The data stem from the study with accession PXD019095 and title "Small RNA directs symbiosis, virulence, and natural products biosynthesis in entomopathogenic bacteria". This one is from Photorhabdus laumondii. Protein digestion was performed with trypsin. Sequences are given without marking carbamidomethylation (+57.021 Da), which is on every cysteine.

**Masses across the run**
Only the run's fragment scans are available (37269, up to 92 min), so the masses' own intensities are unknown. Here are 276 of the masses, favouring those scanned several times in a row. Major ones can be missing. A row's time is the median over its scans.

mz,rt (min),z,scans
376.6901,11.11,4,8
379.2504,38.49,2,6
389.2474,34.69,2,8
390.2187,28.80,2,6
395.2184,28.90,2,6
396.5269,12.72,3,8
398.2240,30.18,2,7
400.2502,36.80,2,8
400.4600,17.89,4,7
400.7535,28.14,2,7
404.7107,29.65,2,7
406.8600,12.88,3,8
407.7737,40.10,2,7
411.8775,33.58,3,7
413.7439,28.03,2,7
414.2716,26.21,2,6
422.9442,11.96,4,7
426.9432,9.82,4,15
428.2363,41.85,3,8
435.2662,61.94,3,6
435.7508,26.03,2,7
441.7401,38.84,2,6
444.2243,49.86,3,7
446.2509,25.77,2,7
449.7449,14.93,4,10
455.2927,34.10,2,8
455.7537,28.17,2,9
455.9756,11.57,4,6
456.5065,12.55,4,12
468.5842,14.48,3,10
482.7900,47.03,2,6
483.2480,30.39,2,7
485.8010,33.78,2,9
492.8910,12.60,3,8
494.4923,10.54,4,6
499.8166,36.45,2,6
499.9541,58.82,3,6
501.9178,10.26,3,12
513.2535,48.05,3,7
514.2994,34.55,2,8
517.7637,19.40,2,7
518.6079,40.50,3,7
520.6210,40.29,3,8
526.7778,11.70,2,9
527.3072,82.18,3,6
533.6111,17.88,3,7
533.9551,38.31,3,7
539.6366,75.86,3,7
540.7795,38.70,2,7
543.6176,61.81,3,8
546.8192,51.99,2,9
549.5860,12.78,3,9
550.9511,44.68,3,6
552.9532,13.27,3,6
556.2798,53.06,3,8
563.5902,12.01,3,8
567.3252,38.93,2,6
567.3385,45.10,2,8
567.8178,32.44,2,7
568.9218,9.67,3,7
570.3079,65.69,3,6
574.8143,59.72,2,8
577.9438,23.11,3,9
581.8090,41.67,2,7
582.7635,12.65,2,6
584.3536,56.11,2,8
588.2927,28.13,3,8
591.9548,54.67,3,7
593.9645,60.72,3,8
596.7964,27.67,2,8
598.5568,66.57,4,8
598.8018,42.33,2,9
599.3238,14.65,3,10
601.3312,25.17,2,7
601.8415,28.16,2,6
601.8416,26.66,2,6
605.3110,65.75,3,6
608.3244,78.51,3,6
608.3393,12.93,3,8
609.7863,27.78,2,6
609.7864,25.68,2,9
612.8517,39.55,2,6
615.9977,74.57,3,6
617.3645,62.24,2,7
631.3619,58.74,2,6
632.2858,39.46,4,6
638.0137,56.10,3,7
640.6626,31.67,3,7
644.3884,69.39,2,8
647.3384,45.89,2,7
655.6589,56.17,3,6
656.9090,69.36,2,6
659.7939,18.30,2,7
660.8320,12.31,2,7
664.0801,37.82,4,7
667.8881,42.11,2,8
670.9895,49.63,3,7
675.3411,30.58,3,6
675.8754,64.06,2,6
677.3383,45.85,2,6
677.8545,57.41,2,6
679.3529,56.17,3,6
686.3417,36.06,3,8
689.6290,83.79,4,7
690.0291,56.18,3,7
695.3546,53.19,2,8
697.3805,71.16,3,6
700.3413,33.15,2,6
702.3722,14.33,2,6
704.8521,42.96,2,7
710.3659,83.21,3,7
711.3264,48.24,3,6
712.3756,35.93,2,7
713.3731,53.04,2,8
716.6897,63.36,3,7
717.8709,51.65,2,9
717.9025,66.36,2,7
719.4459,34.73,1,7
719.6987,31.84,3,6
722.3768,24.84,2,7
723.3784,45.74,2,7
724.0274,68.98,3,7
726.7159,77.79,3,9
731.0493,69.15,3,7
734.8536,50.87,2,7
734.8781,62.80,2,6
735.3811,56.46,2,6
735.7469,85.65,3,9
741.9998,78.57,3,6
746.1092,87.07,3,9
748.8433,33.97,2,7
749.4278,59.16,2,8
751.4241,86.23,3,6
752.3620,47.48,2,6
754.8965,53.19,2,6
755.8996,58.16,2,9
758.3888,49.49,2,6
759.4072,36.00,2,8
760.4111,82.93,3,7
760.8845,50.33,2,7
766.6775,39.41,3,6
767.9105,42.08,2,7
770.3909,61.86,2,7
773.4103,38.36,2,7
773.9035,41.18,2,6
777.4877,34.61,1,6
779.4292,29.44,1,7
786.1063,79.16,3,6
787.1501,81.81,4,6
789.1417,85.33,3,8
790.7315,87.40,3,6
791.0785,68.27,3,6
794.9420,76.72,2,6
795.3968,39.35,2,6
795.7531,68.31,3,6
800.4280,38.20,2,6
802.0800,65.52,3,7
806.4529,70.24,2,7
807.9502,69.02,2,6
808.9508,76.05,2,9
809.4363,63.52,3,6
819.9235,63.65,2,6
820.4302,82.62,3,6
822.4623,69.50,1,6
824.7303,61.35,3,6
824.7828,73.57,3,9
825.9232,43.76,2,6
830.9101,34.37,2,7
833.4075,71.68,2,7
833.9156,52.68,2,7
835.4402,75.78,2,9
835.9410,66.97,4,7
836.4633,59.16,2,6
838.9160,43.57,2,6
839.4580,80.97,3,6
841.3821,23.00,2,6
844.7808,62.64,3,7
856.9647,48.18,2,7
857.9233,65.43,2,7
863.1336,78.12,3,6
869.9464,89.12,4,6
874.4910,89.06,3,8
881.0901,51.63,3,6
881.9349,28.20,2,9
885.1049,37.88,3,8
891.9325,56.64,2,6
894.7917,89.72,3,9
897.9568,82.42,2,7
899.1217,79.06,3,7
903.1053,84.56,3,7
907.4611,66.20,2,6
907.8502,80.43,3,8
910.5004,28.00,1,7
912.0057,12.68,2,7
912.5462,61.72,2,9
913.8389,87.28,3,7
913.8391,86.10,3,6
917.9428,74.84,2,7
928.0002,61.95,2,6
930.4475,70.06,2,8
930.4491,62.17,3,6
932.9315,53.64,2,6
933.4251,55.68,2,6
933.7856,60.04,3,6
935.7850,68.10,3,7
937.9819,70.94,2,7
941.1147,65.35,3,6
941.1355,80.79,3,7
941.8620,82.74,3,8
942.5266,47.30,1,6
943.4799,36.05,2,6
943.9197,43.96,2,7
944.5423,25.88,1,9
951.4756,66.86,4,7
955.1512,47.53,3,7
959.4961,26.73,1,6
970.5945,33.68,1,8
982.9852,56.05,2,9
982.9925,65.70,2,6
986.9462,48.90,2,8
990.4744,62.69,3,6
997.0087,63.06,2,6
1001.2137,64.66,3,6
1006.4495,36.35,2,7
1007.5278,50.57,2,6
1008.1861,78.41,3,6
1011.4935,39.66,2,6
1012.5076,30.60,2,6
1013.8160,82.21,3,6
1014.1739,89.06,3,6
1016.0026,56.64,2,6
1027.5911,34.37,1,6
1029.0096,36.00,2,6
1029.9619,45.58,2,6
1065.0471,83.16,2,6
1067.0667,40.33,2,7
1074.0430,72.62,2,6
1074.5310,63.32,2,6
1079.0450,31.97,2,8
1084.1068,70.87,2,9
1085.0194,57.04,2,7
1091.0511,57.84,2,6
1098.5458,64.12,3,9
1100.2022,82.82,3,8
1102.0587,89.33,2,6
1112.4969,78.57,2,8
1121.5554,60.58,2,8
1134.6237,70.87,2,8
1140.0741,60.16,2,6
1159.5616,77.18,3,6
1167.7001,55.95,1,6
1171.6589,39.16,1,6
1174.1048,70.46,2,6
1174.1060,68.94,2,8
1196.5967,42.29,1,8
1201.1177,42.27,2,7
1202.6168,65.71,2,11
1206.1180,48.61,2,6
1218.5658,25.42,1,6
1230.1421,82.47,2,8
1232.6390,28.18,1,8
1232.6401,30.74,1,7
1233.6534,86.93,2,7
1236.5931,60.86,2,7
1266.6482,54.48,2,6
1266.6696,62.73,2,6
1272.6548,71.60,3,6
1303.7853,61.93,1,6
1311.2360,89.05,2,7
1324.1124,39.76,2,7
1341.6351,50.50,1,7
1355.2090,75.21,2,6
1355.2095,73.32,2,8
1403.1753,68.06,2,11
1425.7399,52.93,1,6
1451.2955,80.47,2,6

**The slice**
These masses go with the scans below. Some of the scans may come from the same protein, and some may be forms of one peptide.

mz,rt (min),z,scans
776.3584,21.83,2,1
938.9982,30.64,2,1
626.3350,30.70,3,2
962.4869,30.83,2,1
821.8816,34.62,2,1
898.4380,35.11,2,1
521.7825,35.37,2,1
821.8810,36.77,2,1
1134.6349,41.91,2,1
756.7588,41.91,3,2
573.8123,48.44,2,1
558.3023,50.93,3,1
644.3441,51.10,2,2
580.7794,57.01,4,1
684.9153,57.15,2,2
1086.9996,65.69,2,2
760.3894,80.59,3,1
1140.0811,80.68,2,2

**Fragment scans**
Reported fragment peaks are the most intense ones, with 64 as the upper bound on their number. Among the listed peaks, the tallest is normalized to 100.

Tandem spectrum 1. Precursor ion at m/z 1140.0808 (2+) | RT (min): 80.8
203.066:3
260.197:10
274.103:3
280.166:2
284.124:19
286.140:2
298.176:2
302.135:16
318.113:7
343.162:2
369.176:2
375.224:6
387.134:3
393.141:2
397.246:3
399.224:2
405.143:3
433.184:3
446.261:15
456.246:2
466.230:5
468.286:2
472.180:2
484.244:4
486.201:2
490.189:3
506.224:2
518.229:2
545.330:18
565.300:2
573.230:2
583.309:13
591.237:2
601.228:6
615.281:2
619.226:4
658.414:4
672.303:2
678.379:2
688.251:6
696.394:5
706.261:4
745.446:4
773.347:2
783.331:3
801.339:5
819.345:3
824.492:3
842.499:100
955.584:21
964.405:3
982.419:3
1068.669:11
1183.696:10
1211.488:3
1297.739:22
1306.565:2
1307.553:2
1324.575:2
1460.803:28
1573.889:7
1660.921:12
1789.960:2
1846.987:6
Likeliest peptide: DSVMGESLYNDLLPSIVADLK (0.99)
From: Arginine--tRNA ligase (argS, Q7N565)
What each peak is:
ion	m/z
b2	203.066
y2	260.197
internal GES	274.103
internal LPS-H2O	280.166
b3-H2O	284.124
internal VAD	286.140
internal LPS	298.176
b3	302.135
internal MGE	318.113
internal NDL	343.162
y3	375.224
internal YND	393.141
internal PSIV	397.246
internal IVAD	399.224
internal MGES	405.143
y4	446.261
internal NDLL	456.246
internal PSIVA	468.286
internal LYND	506.224
y5	545.330
internal PSIVAD	583.309
b6-H2O	601.228
y6	658.414
y7	745.446
b8-H2O	801.339
y8-H2O	824.492
y8	842.499
y9	955.584
b9-H2O	964.405
b9	982.419
y10	1068.669
y11	1183.696
b11	1211.488
y12	1297.739
b12-H2O	1306.565
b12-NH3	1307.553
b12	1324.575
y13	1460.803
y14	1573.889
y15	1660.921
y16	1789.960
y17	1846.987

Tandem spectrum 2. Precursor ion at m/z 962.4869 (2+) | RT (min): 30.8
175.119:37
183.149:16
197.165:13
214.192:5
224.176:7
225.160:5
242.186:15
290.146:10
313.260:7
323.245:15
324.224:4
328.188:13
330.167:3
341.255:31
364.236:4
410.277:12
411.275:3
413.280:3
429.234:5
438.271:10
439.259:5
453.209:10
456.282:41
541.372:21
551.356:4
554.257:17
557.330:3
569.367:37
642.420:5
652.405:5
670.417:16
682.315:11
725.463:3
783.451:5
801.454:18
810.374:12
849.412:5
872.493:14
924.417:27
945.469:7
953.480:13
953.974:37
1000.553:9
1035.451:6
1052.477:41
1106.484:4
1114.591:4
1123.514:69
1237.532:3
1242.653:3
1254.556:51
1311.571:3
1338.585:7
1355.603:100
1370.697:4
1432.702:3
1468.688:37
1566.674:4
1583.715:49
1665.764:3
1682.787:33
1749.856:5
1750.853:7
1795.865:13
Likeliest peptide: KLVDITMAQNQQTYDR (0.99)
From: Arginine--tRNA ligase (argS, Q7N565)
What each peak is:
ion	m/z
y1	175.119
a2	214.192
b2-H2O	224.176
b2-NH3	225.160
b2	242.186
y2	290.146
a3	313.260
b3-H2O	323.245
internal LVD	328.188
internal DIT	330.167
b3	341.255
internal VDIT	429.234
b4-H2O	438.271
b4-NH3	439.259
y3	453.209
b4	456.282
a5	541.372
b5-H2O	551.356
y4	554.257
b5	569.367
a6	642.420
b6-H2O	652.405
b6	670.417
y5	682.315
b7-H2O	783.451
b7	801.454
y6	810.374
b8	872.493
y7	924.417
parent-H2O^2+	953.480
parent-NH3^2+	953.974
b9	1000.553
y8-NH3	1035.451
y8	1052.477
y9-NH3	1106.484
b10	1114.591
y9	1123.514
y10-NH3	1237.532
b11	1242.653
y10	1254.556
y11-NH3	1338.585
y11	1355.603
y12	1468.688
y13-NH3	1566.674
y13	1583.715
y14-NH3	1665.764
y14	1682.787
b15	1749.856
b15 13C	1750.853
y15	1795.865

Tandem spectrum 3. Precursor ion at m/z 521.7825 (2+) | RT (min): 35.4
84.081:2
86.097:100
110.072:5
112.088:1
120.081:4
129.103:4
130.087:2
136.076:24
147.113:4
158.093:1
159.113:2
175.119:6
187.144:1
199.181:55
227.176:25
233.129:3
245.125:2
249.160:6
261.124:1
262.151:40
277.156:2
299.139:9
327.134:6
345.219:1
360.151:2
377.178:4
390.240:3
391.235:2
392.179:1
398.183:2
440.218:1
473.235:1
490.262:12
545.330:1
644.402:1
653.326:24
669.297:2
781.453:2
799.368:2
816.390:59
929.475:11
Likeliest peptide: ILYYIDSR (0.99)
From: Arginine--tRNA ligase (argS, Q7N565)
What each peak is:
ion	m/z
immonium L/I	86.097
immonium R-NH3	112.088
immonium Y	136.076
y1-NH3	158.093
y1	175.119
a2	199.181
b2	227.176
y2-NH3	245.125
internal LY-CO	249.160
y2	262.151
internal LY	277.156
internal YY-CO	299.139
internal YY	327.134
y3-NH3	360.151
y3	377.178
b3	390.240
internal YID	392.179
internal LYY	440.218
y4-NH3	473.235
y4	490.262
y5	653.326
y6-NH3	799.368
y6	816.390
y7	929.475

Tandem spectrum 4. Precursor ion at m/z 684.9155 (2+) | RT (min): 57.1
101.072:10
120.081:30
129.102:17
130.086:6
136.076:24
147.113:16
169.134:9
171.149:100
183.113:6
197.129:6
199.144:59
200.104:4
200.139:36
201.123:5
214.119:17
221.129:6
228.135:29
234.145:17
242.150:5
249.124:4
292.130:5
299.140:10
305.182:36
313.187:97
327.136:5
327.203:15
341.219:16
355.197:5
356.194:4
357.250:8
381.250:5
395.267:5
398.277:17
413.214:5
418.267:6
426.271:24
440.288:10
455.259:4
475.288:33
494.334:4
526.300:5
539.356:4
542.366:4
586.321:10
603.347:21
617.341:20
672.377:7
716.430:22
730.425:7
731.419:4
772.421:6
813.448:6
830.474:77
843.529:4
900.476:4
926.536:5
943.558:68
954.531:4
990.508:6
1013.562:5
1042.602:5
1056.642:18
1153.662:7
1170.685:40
Likeliest peptide: VVNLLNLQGIASK (0.99)
From: Arginine--tRNA ligase (argS, Q7N565)
What each peak is:
ion	m/z
immonium Q	101.072
y1-H2O	129.102
y1-NH3	130.086
y1	147.113
a2	171.149
b2	199.144
internal NL-CO	200.139
internal VN	214.119
internal NL	228.135
y2	234.145
internal LQ	242.150
y3	305.182
b3	313.187
internal VNL	327.203
internal NLL	341.219
internal NLQ	356.194
a4	398.277
internal NLQG	413.214
y4	418.267
b4	426.271
internal VNLL	440.288
internal NLLN	455.259
y5	475.288
b5	539.356
y6-NH3	586.321
y6	603.347
y7	716.430
y8-NH3	813.448
y8	830.474
y9-NH3	926.536
y9	943.558
y10	1056.642
y11-NH3	1153.662
y11	1170.685

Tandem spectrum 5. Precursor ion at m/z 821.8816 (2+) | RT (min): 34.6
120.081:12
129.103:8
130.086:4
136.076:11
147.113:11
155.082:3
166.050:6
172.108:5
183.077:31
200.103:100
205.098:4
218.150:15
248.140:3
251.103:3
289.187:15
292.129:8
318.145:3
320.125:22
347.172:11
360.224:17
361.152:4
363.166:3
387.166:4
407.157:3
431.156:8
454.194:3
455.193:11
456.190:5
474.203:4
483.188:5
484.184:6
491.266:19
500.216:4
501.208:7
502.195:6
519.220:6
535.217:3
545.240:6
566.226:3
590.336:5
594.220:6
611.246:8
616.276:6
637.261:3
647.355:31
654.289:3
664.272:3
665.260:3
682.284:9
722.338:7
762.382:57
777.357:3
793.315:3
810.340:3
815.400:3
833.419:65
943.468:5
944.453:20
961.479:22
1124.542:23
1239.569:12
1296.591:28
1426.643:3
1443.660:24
Likeliest peptide: AQFGDYQAN[Deamidated]GVMAAAK (0.99)
From: Arginine--tRNA ligase (argS, Q7N565)
What each peak is:
ion	m/z
immonium F	120.081
y1-H2O	129.103
y1-NH3	130.086
immonium Y	136.076
y1	147.113
a2	172.108
b2-NH3	183.077
b2	200.103
internal FG	205.098
y2	218.150
y3	289.187
internal YQ	292.129
internal FGD	320.125
b3	347.172
y4	360.224
internal YQA	363.166
b4-NH3	387.166
internal DYQ	407.157
internal FGDY	483.188
y5	491.266
b5-H2O	501.208
b5-NH3	502.195
b5	519.220
y6	590.336
y7	647.355
a6	654.289
b6-H2O	664.272
b6-NH3	665.260
b6	682.284
y14^2+	722.338
y8	762.382
y15-H2O^2+	777.357
b7-NH3	793.315
b7	810.340
y9	833.419
y10-NH3	944.453
y10	961.479
y11	1124.542
y12	1239.569
y13	1296.591
y14-NH3	1426.643
y14	1443.660

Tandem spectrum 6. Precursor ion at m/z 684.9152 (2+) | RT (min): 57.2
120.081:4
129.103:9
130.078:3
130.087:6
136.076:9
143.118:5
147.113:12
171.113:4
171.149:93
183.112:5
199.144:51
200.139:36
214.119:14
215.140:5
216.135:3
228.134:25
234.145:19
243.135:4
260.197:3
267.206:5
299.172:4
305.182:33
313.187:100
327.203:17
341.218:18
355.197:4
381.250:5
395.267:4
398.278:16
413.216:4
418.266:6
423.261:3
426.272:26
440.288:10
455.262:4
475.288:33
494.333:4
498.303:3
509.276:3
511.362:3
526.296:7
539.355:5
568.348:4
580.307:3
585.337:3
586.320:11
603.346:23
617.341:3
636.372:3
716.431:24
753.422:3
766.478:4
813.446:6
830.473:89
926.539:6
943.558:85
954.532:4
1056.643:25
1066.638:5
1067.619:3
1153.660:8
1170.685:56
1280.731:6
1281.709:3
The same precursor as scan 4 and at about the same time. The peaks in common include that scan's y4, y5, y6, y7, y8, y9, y10 and y11.
Likeliest peptide: VVNLLNLQGIASK (0.99)
From: Arginine--tRNA ligase (argS, Q7N565)
What each peak is:
ion	m/z
y1-H2O	129.103
y1-NH3	130.087
internal GI-CO	143.118
y1	147.113
internal GI	171.113
a2	171.149
b2	199.144
internal NL-CO	200.139
internal VN	214.119
y2-H2O	216.135
internal NL	228.134
y2	234.145
internal LQG	299.172
y3	305.182
b3	313.187
internal VNL	327.203
internal NLL	341.218
a4	398.278
internal NLQG	413.216
y4	418.266
b4	426.272
internal VNLL	440.288
internal NLLN	455.262
y5	475.288
a5	511.362
b5	539.355
y6-H2O	585.337
y6-NH3	586.320
y6	603.346
b6-NH3	636.372
y7	716.431
b7	766.478
y8-NH3	813.446
y8	830.473
y9-NH3	926.539
y9	943.558
y10	1056.643
y11-NH3	1153.660
y11	1170.685

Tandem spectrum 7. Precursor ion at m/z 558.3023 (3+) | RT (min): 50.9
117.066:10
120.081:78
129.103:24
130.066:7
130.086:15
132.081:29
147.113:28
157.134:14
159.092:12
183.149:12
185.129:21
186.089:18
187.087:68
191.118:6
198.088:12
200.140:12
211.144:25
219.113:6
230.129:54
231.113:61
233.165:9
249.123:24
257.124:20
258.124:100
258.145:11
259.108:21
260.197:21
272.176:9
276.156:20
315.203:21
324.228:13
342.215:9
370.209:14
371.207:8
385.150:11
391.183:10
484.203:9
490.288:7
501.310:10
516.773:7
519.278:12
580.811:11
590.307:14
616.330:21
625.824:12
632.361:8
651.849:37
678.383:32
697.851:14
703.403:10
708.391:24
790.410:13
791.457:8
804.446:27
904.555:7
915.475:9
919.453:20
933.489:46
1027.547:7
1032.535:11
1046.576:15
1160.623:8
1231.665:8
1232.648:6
Likeliest peptide: AWIAANIETALKDEK (0.99)
From: Arginine--tRNA ligase (argS, Q7N565)
What each peak is:
ion	m/z
y1-H2O	129.103
y2-NH3^2+	130.066
y1-NH3	130.086
y1	147.113
internal IA-CO	157.134
immonium W	159.092
internal IA	185.129
internal AN	186.089
y3-H2O^2+	187.087
a2	230.129
internal AAN	257.124
b2	258.124
y2-H2O	258.145
y2	276.156
internal IAAN	370.209
b3	371.207
y3	391.183
y4	519.278
y10^2+	580.811
y11^2+	616.330
y5	632.361
y12^2+	651.849
y6	703.403
y13^2+	708.391
y7	804.446
y8-H2O	915.475
y8	933.489
y9	1046.576
y10	1160.623
y11	1231.665
y11 13C	1232.648
Probably co-isolated: EFGSAFIEHYTELK [z=3] - y2 260.197, y4 490.288, y6 790.410, y7 919.453, y8 1032.535

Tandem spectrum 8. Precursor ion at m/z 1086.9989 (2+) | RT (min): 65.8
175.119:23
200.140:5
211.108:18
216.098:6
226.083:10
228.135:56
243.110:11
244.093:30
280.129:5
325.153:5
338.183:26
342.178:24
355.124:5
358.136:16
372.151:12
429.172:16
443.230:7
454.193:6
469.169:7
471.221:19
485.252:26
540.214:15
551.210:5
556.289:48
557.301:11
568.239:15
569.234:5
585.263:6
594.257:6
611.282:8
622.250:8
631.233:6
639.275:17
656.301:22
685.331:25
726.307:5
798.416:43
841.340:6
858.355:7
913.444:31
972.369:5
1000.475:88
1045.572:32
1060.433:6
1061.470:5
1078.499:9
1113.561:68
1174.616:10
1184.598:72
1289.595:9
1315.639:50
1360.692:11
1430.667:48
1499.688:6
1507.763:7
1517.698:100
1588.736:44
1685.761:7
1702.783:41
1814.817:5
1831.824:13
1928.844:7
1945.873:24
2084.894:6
Likeliest peptide: VQNENASDMALSDLEAFYR (0.99)
From: Arginine--tRNA ligase (argS, Q7N565)
What each peak is:
ion	m/z
y1	175.119
a2	200.140
b2-NH3	211.108
internal NE-CO	216.098
internal NE-H2O	226.083
b2	228.135
internal QN	243.110
internal NE	244.093
b3-NH3	325.153
y2	338.183
b3	342.178
internal NEN	358.136
internal QNE	372.151
internal NENA	429.172
a4	443.230
b4-NH3	454.193
b4	471.221
y3	485.252
y4	556.289
y4 13C	557.301
b5-NH3	568.239
b5-NH3 13C	569.234
b5	585.263
b6-NH3	639.275
b6	656.301
y5	685.331
b7-NH3	726.307
y6	798.416
b8-NH3	841.340
b8	858.355
y7	913.444
b9-NH3	972.369
y8	1000.475
b10	1060.433
y9	1113.561
y10	1184.598
y11	1315.639
y12	1430.667
y13-H2O	1499.688
y13	1517.698
y14	1588.736
y15-NH3	1685.761
y15	1702.783
y16	1831.824
y17-NH3	1928.844
y17	1945.873

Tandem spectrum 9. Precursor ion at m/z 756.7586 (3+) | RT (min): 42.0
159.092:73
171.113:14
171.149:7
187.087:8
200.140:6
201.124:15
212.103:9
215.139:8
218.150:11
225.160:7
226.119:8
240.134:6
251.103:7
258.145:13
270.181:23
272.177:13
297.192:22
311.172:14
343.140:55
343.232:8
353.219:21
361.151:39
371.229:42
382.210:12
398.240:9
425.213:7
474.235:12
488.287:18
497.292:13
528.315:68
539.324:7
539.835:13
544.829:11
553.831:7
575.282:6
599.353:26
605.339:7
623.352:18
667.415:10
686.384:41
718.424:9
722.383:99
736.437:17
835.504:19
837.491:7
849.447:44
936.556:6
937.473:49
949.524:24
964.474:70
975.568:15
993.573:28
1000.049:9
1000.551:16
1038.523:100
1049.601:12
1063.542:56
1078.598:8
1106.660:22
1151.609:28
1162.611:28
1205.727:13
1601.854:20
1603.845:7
Likeliest peptide: LGVTPAKPQTIVVDYSAPNVAK (0.99)
From: Arginine--tRNA ligase (argS, Q7N565)
What each peak is:
ion	m/z
b2	171.113
y2-H2O	200.140
y2-NH3	201.124
internal PN	212.103
internal TI	215.139
y2	218.150
internal PQ	226.119
internal GVT-H2O	240.134
internal YS	251.103
internal GVT	258.145
b3	270.181
internal PAK	297.192
internal PNV	311.172
a4	343.232
b4-H2O	353.219
b4	371.229
internal APNV	382.210
internal TPAK	398.240
b10-H2O^2+	488.287
b10^2+	497.292
y5	528.315
b6	539.324
b11-H2O^2+	544.829
b11^2+	553.831
y6	599.353
internal PAKPQT	623.352
b7	667.415
y7	686.384
y8	849.447
y18^2+	949.524
y9	964.474
b10-H2O	975.568
b10	993.573
y19^2+	1000.049
y19^2+ 13C	1000.551
y10	1063.542
b11	1106.660
y11	1162.611
b12	1205.727
y15	1601.854
Probably co-isolated: SSWITSQPSLYSR [z=2] - b3 361.151, y3 425.213, b4 474.235, b5 575.282, y6 722.383, y8 937.473, y9 1038.523, y10 1151.609

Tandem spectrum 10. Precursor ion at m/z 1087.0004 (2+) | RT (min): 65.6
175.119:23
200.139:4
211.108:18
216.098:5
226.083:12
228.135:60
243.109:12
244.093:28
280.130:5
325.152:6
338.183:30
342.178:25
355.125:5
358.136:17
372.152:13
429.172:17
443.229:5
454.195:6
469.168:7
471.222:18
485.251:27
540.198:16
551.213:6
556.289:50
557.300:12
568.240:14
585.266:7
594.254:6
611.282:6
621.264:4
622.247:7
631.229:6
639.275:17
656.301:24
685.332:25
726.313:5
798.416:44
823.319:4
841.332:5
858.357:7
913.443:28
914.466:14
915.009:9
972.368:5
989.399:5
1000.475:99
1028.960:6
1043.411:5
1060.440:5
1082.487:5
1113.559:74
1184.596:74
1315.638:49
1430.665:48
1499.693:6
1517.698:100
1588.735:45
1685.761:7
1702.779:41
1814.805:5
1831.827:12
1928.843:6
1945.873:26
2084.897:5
The same precursor as scan 8 and at about the same time. Recurring here: scan 8's y10, y11, y12, y13, y14, y15, y16 and y17.
Likeliest peptide: VQNENASDMALSDLEAFYR (0.99)
From: Arginine--tRNA ligase (argS, Q7N565)
What each peak is:
ion	m/z
y1	175.119
a2	200.139
b2-NH3	211.108
internal NE-CO	216.098
internal NE-H2O	226.083
b2	228.135
internal QN	243.109
internal NE	244.093
b3-NH3	325.152
y2	338.183
b3	342.178
internal NEN	358.136
internal QNE	372.152
internal NENA	429.172
a4	443.229
b4-NH3	454.195
b4	471.222
y3	485.251
y4	556.289
y4 13C	557.300
b5-NH3	568.240
b5	585.266
b6-NH3	639.275
b6	656.301
y5	685.332
b7-NH3	726.313
y6	798.416
b8-NH3	841.332
b8	858.357
y7	913.443
b9-NH3	972.368
b9	989.399
y8	1000.475
y18-NH3^2+	1028.960
b10-NH3	1043.411
b10	1060.440
y9	1113.559
y10	1184.596
y11	1315.638
y12	1430.665
y13-H2O	1499.693
y13	1517.698
y14	1588.735
y15-NH3	1685.761
y15	1702.779
y16-NH3	1814.805
y16	1831.827
y17-NH3	1928.843
y17	1945.873

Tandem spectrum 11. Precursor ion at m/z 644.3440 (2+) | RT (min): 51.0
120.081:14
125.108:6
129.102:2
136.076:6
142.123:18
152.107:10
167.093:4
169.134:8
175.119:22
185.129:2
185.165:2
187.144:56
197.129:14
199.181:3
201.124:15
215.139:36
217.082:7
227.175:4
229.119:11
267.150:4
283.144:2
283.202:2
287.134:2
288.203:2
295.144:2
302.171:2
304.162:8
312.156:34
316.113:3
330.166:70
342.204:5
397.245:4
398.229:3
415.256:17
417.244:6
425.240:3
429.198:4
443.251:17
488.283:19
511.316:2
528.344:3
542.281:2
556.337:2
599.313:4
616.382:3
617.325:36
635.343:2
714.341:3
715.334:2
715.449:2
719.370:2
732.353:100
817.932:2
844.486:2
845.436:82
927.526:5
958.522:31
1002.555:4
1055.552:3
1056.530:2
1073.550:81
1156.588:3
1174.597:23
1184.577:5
Likeliest peptide: LTDLLDEAIER (0.99)
From: Arginine--tRNA ligase (argS, Q7N565)
What each peak is:
ion	m/z
y1	175.119
internal AI	185.129
a2	187.144
b2-H2O	197.129
internal LL-CO	199.181
internal DL-CO	201.124
b2	215.139
internal TD	217.082
internal LL	227.175
internal DL	229.119
y2-NH3	287.134
a3	302.171
y2	304.162
b3-H2O	312.156
internal DEA	316.113
b3	330.166
internal DLL	342.204
a4	415.256
y3	417.244
b4-H2O	425.240
internal LDEA	429.198
b4	443.251
y4	488.283
a5	528.344
b5	556.337
y5-H2O	599.313
y5	617.325
parent-H2O^2+	635.343
y6-H2O	714.341
y6-NH3	715.334
y6	732.353
y7	845.436
y8	958.522
y9-NH3	1056.530
y9	1073.550
y10-H2O	1156.588
y10	1174.597

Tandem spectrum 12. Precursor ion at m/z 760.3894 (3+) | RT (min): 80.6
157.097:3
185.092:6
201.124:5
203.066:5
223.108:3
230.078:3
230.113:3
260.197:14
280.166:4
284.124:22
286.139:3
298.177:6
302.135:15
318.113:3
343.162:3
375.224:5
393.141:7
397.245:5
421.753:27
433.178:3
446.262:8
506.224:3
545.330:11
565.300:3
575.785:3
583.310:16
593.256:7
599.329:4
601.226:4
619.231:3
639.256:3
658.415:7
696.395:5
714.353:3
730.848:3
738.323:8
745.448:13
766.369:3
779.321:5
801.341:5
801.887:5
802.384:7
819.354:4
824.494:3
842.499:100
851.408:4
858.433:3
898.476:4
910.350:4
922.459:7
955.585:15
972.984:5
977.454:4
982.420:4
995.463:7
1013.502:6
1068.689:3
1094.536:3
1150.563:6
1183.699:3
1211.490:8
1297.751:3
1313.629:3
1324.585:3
Same neutral mass as scan 1, at another charge and at about the same time. Recurring here: scan 1's y3, y4, y5, y6, y7, y8, y9 and y11.
Likeliest peptide: DSVMGESLYNDLLPSIVADLK (0.99)
From: Arginine--tRNA ligase (argS, Q7N565)
What each peak is:
ion	m/z
internal PS-CO	157.097
internal PS	185.092
internal SL	201.124
b2	203.066
internal ND	230.078
y2	260.197
internal LPS-H2O	280.166
b3-H2O	284.124
internal VAD	286.139
internal LPS	298.177
b3	302.135
internal MGE	318.113
internal NDL	343.162
y3	375.224
internal YND	393.141
internal PSIV	397.245
y8^2+	421.753
b4	433.178
y4	446.262
internal LYND	506.224
y5	545.330
internal PSIVAD	583.310
b6-H2O	601.226
y6	658.415
y7	745.448
b8-H2O	801.341
b8	819.354
y8-H2O	824.494
y8	842.499
y9	955.585
b9	982.420
y11	1183.699
b11	1211.490
b12	1324.585

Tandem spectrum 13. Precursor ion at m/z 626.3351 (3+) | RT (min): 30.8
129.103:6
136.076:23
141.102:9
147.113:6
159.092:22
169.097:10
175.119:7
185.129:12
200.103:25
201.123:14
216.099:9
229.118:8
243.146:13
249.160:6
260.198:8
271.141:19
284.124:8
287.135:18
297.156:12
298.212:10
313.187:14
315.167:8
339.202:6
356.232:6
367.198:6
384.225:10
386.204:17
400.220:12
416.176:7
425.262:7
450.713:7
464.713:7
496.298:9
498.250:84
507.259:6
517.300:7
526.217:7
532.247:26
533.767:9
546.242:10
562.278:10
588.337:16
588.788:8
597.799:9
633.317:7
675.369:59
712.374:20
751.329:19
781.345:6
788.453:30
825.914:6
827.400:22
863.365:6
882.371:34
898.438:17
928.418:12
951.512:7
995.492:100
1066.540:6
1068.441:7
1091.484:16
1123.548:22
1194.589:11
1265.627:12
Likeliest peptide: VSQALIAAGAPADSEAHIR (0.99)
From: Arginine--tRNA ligase (argS, Q7N565)
What each peak is:
ion	m/z
b2-H2O	169.097
y1	175.119
internal AL	185.129
internal QA	200.103
internal SQ	216.099
internal AAGA	271.141
internal PAD	284.124
internal SQA	287.135
b3-H2O	297.156
internal ALI	298.212
internal QAL	313.187
b3	315.167
b4	386.204
internal SQAL	400.220
y3	425.262
y4	496.298
y9^2+	498.250
y10^2+	533.767
y11^2+	562.278
y12-H2O^2+	588.788
y12^2+	597.799
y13^2+	633.317
y6	712.374
y7	827.400
y8	898.438
y9	995.492
y11	1123.548
y12	1194.589
y13	1265.627
Probably co-isolated: VEGHKDDFYLSAEQLK [z=3] - y1 147.113, b2 229.118, y2 260.198, y4 517.300, y5 588.337, y6 675.369, b7 781.345, y7 788.453, b8 928.418, y8 951.512, b9 1091.484

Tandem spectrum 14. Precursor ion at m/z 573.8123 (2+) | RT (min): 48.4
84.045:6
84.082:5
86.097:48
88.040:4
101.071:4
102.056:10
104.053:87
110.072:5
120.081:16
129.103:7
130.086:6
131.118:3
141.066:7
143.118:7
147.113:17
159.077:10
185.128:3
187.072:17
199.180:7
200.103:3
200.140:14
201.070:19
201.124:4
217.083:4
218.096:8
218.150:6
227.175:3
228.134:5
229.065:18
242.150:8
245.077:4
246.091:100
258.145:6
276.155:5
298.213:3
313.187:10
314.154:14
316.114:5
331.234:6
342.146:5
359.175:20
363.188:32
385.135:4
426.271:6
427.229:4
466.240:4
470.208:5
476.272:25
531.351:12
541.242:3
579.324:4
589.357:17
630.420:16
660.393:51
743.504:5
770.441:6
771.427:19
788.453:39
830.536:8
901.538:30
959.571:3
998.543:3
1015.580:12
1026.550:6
Likeliest peptide: MNIQAILSEK (0.99)
From: Arginine--tRNA ligase (argS, Q7N565)
What each peak is:
ion	m/z
immonium E-H2O	84.045
immonium K-NH3	84.082
immonium L/I	86.097
immonium Q	101.071
immonium E	102.056
immonium M	104.053
y1-H2O	129.103
y1-NH3	130.086
y1	147.113
internal AI	185.128
internal IL-CO	199.180
internal QA	200.103
internal NI-CO	200.140
internal LS	201.124
internal SE	217.083
a2	218.096
internal IL	227.175
internal NI	228.134
b2-NH3	229.065
internal IQ	242.150
b2	246.091
y2-H2O	258.145
y2	276.155
internal AIL	298.213
internal IQA	313.187
b3-NH3	342.146
b3	359.175
y3	363.188
internal IQAI	426.271
internal NIQA	427.229
b4-NH3	470.208
y4	476.272
b5-NH3	541.242
y5	589.357
y6	660.393
y7-H2O	770.441
y7-NH3	771.427
y7	788.453
y8	901.538
y9	1015.580

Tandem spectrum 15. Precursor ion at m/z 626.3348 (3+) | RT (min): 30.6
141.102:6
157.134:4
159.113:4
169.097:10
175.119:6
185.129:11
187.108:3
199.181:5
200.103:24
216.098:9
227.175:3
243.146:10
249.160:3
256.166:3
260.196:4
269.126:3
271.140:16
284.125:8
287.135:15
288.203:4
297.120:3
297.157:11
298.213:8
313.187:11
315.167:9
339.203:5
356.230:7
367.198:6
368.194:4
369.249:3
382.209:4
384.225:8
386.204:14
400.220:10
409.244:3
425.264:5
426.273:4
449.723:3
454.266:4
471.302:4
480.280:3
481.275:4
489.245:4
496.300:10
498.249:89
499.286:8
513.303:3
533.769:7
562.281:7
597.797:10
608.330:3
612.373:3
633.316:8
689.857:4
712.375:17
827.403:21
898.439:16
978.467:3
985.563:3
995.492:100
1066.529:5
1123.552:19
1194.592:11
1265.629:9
The same precursor as scan 13 and at about the same time. The peaks in common include scan 13's y9^2+, y10^2+, y11, y11^2+, y12, y12^2+, y13 and y13^2+.
Likeliest peptide: VSQALIAAGAPADSEAHIR (0.99)
From: Arginine--tRNA ligase (argS, Q7N565)
What each peak is:
ion	m/z
internal AL-CO	157.134
a2	159.113
b2-H2O	169.097
y1	175.119
internal AL	185.129
b2	187.108
internal LI-CO	199.181
internal QA	200.103
internal SQ	216.098
internal LI	227.175
internal IAA	256.166
internal SQA-H2O	269.126
internal AAGA	271.140
internal PAD	284.125
internal SQA	287.135
y2	288.203
b3-H2O	297.157
internal ALI	298.213
internal QAL	313.187
b3	315.167
b4-H2O	368.194
internal ALIA	369.249
b4	386.204
internal SQAL	400.220
y3	425.264
internal QALI	426.273
y8^2+	449.723
b5-H2O	481.275
y9-H2O^2+	489.245
y4	496.300
y9^2+	498.249
b5	499.286
y10^2+	533.769
y11^2+	562.281
y12^2+	597.797
b6	612.373
y13^2+	633.316
y14^2+	689.857
y6	712.375
y7	827.403
y8	898.439
y9-NH3	978.467
y9	995.492
y10	1066.529
y11	1123.552
y12	1194.592
y13	1265.629

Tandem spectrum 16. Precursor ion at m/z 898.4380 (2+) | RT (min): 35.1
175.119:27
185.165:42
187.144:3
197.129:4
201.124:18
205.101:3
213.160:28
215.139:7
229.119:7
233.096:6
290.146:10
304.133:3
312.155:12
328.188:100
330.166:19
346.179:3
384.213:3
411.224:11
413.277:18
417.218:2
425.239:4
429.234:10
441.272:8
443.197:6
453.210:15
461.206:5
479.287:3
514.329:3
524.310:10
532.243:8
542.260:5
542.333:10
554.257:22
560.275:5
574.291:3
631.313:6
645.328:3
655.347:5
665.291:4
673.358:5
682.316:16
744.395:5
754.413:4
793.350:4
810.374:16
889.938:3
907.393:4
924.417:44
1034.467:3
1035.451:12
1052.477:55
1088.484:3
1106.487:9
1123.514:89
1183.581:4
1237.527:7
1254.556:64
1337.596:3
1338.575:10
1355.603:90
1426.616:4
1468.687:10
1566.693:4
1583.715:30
Relative to scan 2, the neutral mass is about 128.10 Da lighter. Shared peaks include that scan's y6, y7, y8, y9, y10, y11, y12 and y13. Moved by the same mass: that scan's b3 to 213.160 (b2 here), b4 to 328.188 (b3 here), b5 to 441.272 (b4 here), b7 to 673.358 (b6 here), b8 to 744.395 (b7 here).
Likeliest peptide: LVDITMAQNQQTYDR (0.99)
From: Arginine--tRNA ligase (argS, Q7N565)
What each peak is:
ion	m/z
y1	175.119
a2	185.165
internal IT-CO	187.144
internal IT-H2O	197.129
internal DI-CO	201.124
internal TM-CO	205.101
b2	213.160
internal IT	215.139
internal DI	229.119
internal TM	233.096
y2	290.146
internal TMA	304.133
internal DIT-H2O	312.155
b3	328.188
internal DIT	330.166
internal ITM	346.179
a4	413.277
internal ITMA	417.218
internal VDIT	429.234
b4	441.272
y3	453.210
internal DITM	461.206
b5-H2O	524.310
y4	554.257
b6-H2O	655.347
y5-NH3	665.291
b6	673.358
y5	682.316
b7	744.395
y6-NH3	793.350
y6	810.374
y7-NH3	907.393
y7	924.417
y8-H2O	1034.467
y8-NH3	1035.451
y8	1052.477
y9-NH3	1106.487
y9	1123.514
y10-NH3	1237.527
y10	1254.556
y11-H2O	1337.596
y11-NH3	1338.575
y11	1355.603
y12	1468.687
y13-NH3	1566.693
y13	1583.715

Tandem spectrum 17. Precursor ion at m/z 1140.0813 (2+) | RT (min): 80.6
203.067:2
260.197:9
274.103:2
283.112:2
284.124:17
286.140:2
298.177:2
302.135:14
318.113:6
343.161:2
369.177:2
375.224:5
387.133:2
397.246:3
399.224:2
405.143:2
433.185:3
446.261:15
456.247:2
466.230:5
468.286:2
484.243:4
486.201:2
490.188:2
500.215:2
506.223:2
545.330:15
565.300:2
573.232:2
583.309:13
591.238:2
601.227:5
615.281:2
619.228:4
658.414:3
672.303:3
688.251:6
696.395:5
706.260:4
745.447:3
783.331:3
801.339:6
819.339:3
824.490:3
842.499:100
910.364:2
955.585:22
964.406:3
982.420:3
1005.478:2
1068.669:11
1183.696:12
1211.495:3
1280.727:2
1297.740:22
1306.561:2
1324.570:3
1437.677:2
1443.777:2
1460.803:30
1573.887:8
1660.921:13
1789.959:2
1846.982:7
The same precursor as scan 1 and at about the same time. Recurring here: that scan's y10, y11, y12, y13, y14, y15, y16 and y17.
Likeliest peptide: DSVMGESLYNDLLPSIVADLK (0.99)
From: Arginine--tRNA ligase (argS, Q7N565)
What each peak is:
ion	m/z
b2	203.067
y2	260.197
internal GES	274.103
b3-H2O	284.124
internal VAD	286.140
internal LPS	298.177
b3	302.135
internal MGE	318.113
internal NDL	343.161
y3	375.224
internal PSIV	397.246
internal IVAD	399.224
internal MGES	405.143
y4	446.261
internal NDLL	456.247
internal PSIVA	468.286
internal LYND	506.223
y5	545.330
internal PSIVAD	583.309
b6-H2O	601.227
y6	658.414
y7	745.447
b8-H2O	801.339
y8-H2O	824.490
y8	842.499
y9	955.585
b9-H2O	964.406
b9	982.420
y10	1068.669
y11	1183.696
b11	1211.495
y12	1297.740
b12-H2O	1306.561
b12	1324.570
y13-NH3	1443.777
y13	1460.803
y14	1573.887
y15	1660.921
y16	1789.959
y17	1846.982

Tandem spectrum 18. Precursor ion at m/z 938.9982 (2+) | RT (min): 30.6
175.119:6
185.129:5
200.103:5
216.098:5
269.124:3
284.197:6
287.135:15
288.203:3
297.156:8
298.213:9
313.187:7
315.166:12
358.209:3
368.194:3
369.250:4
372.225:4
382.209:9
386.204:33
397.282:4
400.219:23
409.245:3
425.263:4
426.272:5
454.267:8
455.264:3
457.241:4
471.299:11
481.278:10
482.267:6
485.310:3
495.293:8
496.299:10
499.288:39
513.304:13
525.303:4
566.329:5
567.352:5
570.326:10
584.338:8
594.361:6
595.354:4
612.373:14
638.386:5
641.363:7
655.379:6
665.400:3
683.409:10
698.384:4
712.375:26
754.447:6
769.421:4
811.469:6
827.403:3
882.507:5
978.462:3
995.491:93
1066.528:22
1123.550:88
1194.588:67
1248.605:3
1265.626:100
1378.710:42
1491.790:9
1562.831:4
The same neutral mass as scan 15, at another charge and at about the same time. Recurring here: that scan's y4, y6, y7, y9, y10, y11, y12 and y13.
Likeliest peptide: VSQALIAAGAPADSEAHIR (0.99)
From: Arginine--tRNA ligase (argS, Q7N565)
What each peak is:
ion	m/z
y1	175.119
internal AL	185.129
internal QA	200.103
internal SQ	216.098
internal SQA-H2O	269.124
internal SQA	287.135
y2	288.203
b3-H2O	297.156
internal ALI	298.213
internal QAL	313.187
b3	315.166
a4	358.209
b4-H2O	368.194
internal ALIA	369.250
b4	386.204
internal SQAL	400.219
y3	425.263
internal QALI	426.272
a5	471.299
b5-H2O	481.278
b5-NH3	482.267
y4	496.299
b5	499.288
b6-H2O	594.361
b6-H2O 13C	595.354
b6	612.373
b7-H2O	665.400
b7	683.409
y6	712.375
b8	754.447
b9	811.469
y7	827.403
b10	882.507
y9-NH3	978.462
y9	995.491
y10	1066.528
y11	1123.550
y12	1194.588
y13-NH3	1248.605
y13	1265.626
y14	1378.710
y15	1491.790
y16	1562.831

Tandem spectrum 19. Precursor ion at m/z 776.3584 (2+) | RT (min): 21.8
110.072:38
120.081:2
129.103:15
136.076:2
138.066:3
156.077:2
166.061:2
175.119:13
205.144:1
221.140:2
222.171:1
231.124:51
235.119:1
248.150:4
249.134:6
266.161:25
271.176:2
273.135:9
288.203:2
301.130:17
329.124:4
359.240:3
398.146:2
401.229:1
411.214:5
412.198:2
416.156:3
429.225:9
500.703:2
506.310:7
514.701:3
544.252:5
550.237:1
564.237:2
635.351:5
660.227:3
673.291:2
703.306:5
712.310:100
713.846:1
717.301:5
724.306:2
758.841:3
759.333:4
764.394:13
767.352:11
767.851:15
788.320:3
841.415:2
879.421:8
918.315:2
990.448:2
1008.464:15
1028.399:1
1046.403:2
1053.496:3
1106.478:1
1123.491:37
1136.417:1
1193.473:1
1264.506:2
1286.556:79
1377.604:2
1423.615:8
Likeliest peptide: KHYDEDEEFAIR (0.99)
From: Arginine--tRNA ligase (argS, Q7N565)
What each peak is:
ion	m/z
immonium H	110.072
immonium F	120.081
immonium Y	136.076
y1	175.119
b2-H2O	248.150
b2-NH3	249.134
b2	266.161
y2-NH3	271.176
internal HY-CO	273.135
y2	288.203
internal HY	301.130
y3	359.240
a3	401.229
b3-H2O	411.214
b3-NH3	412.198
internal HYD	416.156
b3	429.225
y4	506.310
b8-H2O^2+	514.701
b4	544.252
y5	635.351
b5	673.291
y11-H2O^2+	703.306
y11^2+	712.310
y6	764.394
parent-H2O^2+	767.352
parent-NH3^2+	767.851
b6	788.320
y7	879.421
y8-H2O	990.448
y8	1008.464
b8-H2O	1028.399
b8	1046.403
y9	1123.491
b9	1193.473
b10	1264.506
y10	1286.556
b11	1377.604
y11	1423.615

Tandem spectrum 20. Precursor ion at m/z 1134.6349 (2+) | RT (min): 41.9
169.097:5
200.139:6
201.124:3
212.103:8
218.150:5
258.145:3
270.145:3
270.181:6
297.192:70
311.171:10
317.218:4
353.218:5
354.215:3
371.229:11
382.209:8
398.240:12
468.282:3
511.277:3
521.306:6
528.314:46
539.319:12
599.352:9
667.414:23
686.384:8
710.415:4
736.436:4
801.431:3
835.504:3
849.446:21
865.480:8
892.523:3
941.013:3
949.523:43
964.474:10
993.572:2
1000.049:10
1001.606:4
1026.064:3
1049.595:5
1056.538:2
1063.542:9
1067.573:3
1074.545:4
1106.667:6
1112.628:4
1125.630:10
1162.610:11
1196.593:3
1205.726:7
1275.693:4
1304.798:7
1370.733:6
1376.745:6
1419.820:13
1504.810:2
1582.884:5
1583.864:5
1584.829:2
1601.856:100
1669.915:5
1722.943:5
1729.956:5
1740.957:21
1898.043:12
The same neutral mass as scan 9, at another charge and at about the same time. Recurring here: scan 9's y7, y8, y9, y10, y11, y15, y18^2+ and y19^2+.
Likeliest peptide: LGVTPAKPQTIVVDYSAPNVAK (0.99)
From: Arginine--tRNA ligase (argS, Q7N565)
What each peak is:
ion	m/z
internal PA	169.097
y2-H2O	200.139
y2-NH3	201.124
internal PN	212.103
y2	218.150
internal GVT	258.145
internal TPA	270.145
b3	270.181
internal PAK	297.192
internal PNV	311.171
y3	317.218
b4-H2O	353.218
internal KPQ	354.215
b4	371.229
internal APNV	382.209
internal TPAK	398.240
b5	468.282
b6-H2O	521.306
y5	528.314
b6	539.319
y6	599.352
b7	667.414
y7	686.384
b14^2+	710.415
y15^2+	801.431
y8	849.446
y16^2+	865.480
b9	892.523
y18-NH3^2+	941.013
y18^2+	949.523
y9	964.474
b10	993.572
y19^2+	1000.049
b20^2+	1026.064
y10	1063.542
b11	1106.667
parent-H2O^2+	1125.630
y11	1162.610
b12	1205.726
y12	1275.693
b13	1304.798
y13	1376.745
b14	1419.820
y14	1504.810
b15	1582.884
b15 13C	1583.864
y15-NH3	1584.829
y15	1601.856
b16	1669.915
b17-H2O	1722.943
y16	1729.956
b17	1740.957
y18	1898.043

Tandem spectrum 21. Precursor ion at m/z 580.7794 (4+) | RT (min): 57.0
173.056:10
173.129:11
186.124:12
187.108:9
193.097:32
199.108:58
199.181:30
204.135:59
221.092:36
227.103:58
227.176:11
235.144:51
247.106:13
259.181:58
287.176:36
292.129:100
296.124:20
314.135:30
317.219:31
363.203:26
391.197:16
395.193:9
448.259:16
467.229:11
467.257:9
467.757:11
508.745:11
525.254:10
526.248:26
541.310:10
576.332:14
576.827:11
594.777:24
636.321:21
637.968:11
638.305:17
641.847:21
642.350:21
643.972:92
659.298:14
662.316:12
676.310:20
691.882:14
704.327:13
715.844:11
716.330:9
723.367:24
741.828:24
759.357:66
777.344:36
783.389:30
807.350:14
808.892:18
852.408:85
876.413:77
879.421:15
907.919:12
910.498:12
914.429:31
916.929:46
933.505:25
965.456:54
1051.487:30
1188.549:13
Likeliest peptide: AGYVPESVSLEHHMFGMMLGK (0.99)
From: Arginine--tRNA ligase (argS, Q7N565)
What each peak is:
ion	m/z
y2-H2O	186.124
y2-NH3	187.108
internal GY-CO	193.097
internal PE-CO	199.108
y2	204.135
internal GY	221.092
internal PE	227.103
b3	292.129
internal PES-H2O	296.124
internal PES	314.135
y3	317.219
a4	363.203
b4	391.197
y4	448.259
internal SLEH	467.229
y9^2+	526.248
y10^2+	594.777
y6	636.321
y17^3+	643.972
y11^2+	659.298
b7	704.327
y12^2+	715.844
y13^2+	759.357
y7	783.389
y14^2+	808.892
y15^2+	852.408
y16-H2O^2+	907.919
y8	914.429
y16^2+	916.929
y17^2+	965.456
y9	1051.487
y10	1188.549

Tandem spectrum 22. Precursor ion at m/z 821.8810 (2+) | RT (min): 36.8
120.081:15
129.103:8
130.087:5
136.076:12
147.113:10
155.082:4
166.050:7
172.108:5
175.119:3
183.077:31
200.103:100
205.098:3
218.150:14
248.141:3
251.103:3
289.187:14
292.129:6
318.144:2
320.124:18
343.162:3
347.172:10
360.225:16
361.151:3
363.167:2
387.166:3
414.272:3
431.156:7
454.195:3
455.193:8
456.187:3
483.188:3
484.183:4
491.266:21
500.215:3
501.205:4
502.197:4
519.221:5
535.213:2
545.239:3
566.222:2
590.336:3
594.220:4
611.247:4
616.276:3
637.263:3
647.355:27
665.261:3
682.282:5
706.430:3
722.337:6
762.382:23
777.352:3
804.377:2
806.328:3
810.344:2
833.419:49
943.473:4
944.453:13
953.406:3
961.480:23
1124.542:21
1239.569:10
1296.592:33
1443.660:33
Same precursor as scan 5, but 2 min later. Shared peaks include that scan's y8, y9, y10, y11, y12, y13, y14 and y14^2+.
Likeliest peptide: AQFGDYQAN[Deamidated]GVMAAAK (0.99)
From: Arginine--tRNA ligase (argS, Q7N565)
What each peak is:
ion	m/z
immonium F	120.081
y1-H2O	129.103
y1-NH3	130.087
immonium Y	136.076
y1	147.113
a2	172.108
b2-NH3	183.077
b2	200.103
internal FG	205.098
y2	218.150
y3	289.187
internal YQ	292.129
internal FGD	320.124
internal AN[Deamidated]GV	343.162
b3	347.172
y4	360.225
internal YQA	363.167
b4-NH3	387.166
internal FGDY	483.188
y5	491.266
b5-H2O	501.205
b5-NH3	502.197
b5	519.221
y6	590.336
y7	647.355
b6-NH3	665.261
b6	682.282
y14^2+	722.337
y8	762.382
y15-H2O^2+	777.352
b7	810.344
y9	833.419
y10-NH3	944.453
y10	961.480
y11	1124.542
y12	1239.569
y13	1296.592
y14	1443.660

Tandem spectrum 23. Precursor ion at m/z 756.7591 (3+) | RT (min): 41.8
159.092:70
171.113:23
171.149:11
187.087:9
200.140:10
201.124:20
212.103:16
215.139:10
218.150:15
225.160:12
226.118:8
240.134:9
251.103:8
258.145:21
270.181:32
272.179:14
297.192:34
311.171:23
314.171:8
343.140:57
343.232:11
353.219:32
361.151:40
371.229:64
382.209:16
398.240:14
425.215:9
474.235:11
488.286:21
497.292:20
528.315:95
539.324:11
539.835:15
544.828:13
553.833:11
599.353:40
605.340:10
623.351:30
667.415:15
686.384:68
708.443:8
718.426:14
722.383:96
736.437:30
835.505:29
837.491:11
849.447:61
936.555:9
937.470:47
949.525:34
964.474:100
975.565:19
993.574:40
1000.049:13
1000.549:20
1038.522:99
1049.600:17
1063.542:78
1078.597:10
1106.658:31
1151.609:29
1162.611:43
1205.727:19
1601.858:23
The same neutral mass as scan 20, at another charge and at about the same time. The peaks in common include scan 20's y7, y8, y9, y10, y11, y15, y18^2+ and y19^2+.
Likeliest peptide: LGVTPAKPQTIVVDYSAPNVAK (0.99)
From: Arginine--tRNA ligase (argS, Q7N565)
What each peak is:
ion	m/z
b2	171.113
y2-H2O	200.140
y2-NH3	201.124
internal PN	212.103
internal TI	215.139
y2	218.150
internal PQ	226.118
internal GVT-H2O	240.134
internal YS	251.103
internal GVT	258.145
b3	270.181
internal PAK	297.192
internal PNV	311.171
internal VVD	314.171
a4	343.232
b4-H2O	353.219
b4	371.229
internal APNV	382.209
internal TPAK	398.240
b10-H2O^2+	488.286
b10^2+	497.292
y5	528.315
b6	539.324
b11-H2O^2+	544.828
b11^2+	553.833
y6	599.353
internal PAKPQT	623.351
b7	667.415
y7	686.384
y8	849.447
y18^2+	949.525
y9	964.474
b10-H2O	975.565
b10	993.574
y19^2+	1000.049
y19^2+ 13C	1000.549
y10	1063.542
b11	1106.658
y11	1162.611
b12	1205.727
y15	1601.858
Probably co-isolated: SSWITSQPSLYSR [z=2] - b3 361.151, y3 425.215, b4 474.235, y6 722.383, y8 937.470, y9 1038.522, y10 1151.609

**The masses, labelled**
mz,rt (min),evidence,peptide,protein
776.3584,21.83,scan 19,KHYDEDEEFAIR,argS
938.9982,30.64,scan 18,VSQALIAAGAPADSEAHIR,argS
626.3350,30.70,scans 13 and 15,VSQALIAAGAPADSEAHIR,argS
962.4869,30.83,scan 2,KLVDITMAQNQQTYDR,argS
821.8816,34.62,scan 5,AQFGDYQAN[Deamidated]GVMAAAK,argS
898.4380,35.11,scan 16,LVDITMAQNQQTYDR,argS
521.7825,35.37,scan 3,ILYYIDSR,argS
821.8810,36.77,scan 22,AQFGDYQAN[Deamidated]GVMAAAK,argS
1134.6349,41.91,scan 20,LGVTPAKPQTIVVDYSAPNVAK,argS
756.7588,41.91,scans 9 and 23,LGVTPAKPQTIVVDYSAPNVAK,argS
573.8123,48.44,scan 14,MNIQAILSEK,argS
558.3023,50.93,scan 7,AWIAANIETALKDEK,argS
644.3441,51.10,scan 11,LTDLLDEAIER,argS
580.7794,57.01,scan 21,AGYVPESVSLEHHMFGMMLGK,argS
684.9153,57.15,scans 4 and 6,VVNLLNLQGIASK,argS
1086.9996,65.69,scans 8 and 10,VQNENASDMALSDLEAFYR,argS
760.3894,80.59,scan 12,DSVMGESLYNDLLPSIVADLK,argS
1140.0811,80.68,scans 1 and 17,DSVMGESLYNDLLPSIVADLK,argS

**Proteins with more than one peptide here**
- Scans 1, 2, 3, 4, 5, 6, 7, 8, 9, 10, 11, 12, 13, 14, 15, 16, 17, 18, 19, 20, 21, 22 and 23: 14 peptides of Arginine--tRNA ligase (argS, Q7N565). These scans cover residues 1-29, 34-49, 62-74, 90-126, 176-194, 198-209, 230-245, 253-273, 333-340, 355-375 and 390-400 of its 576 residues.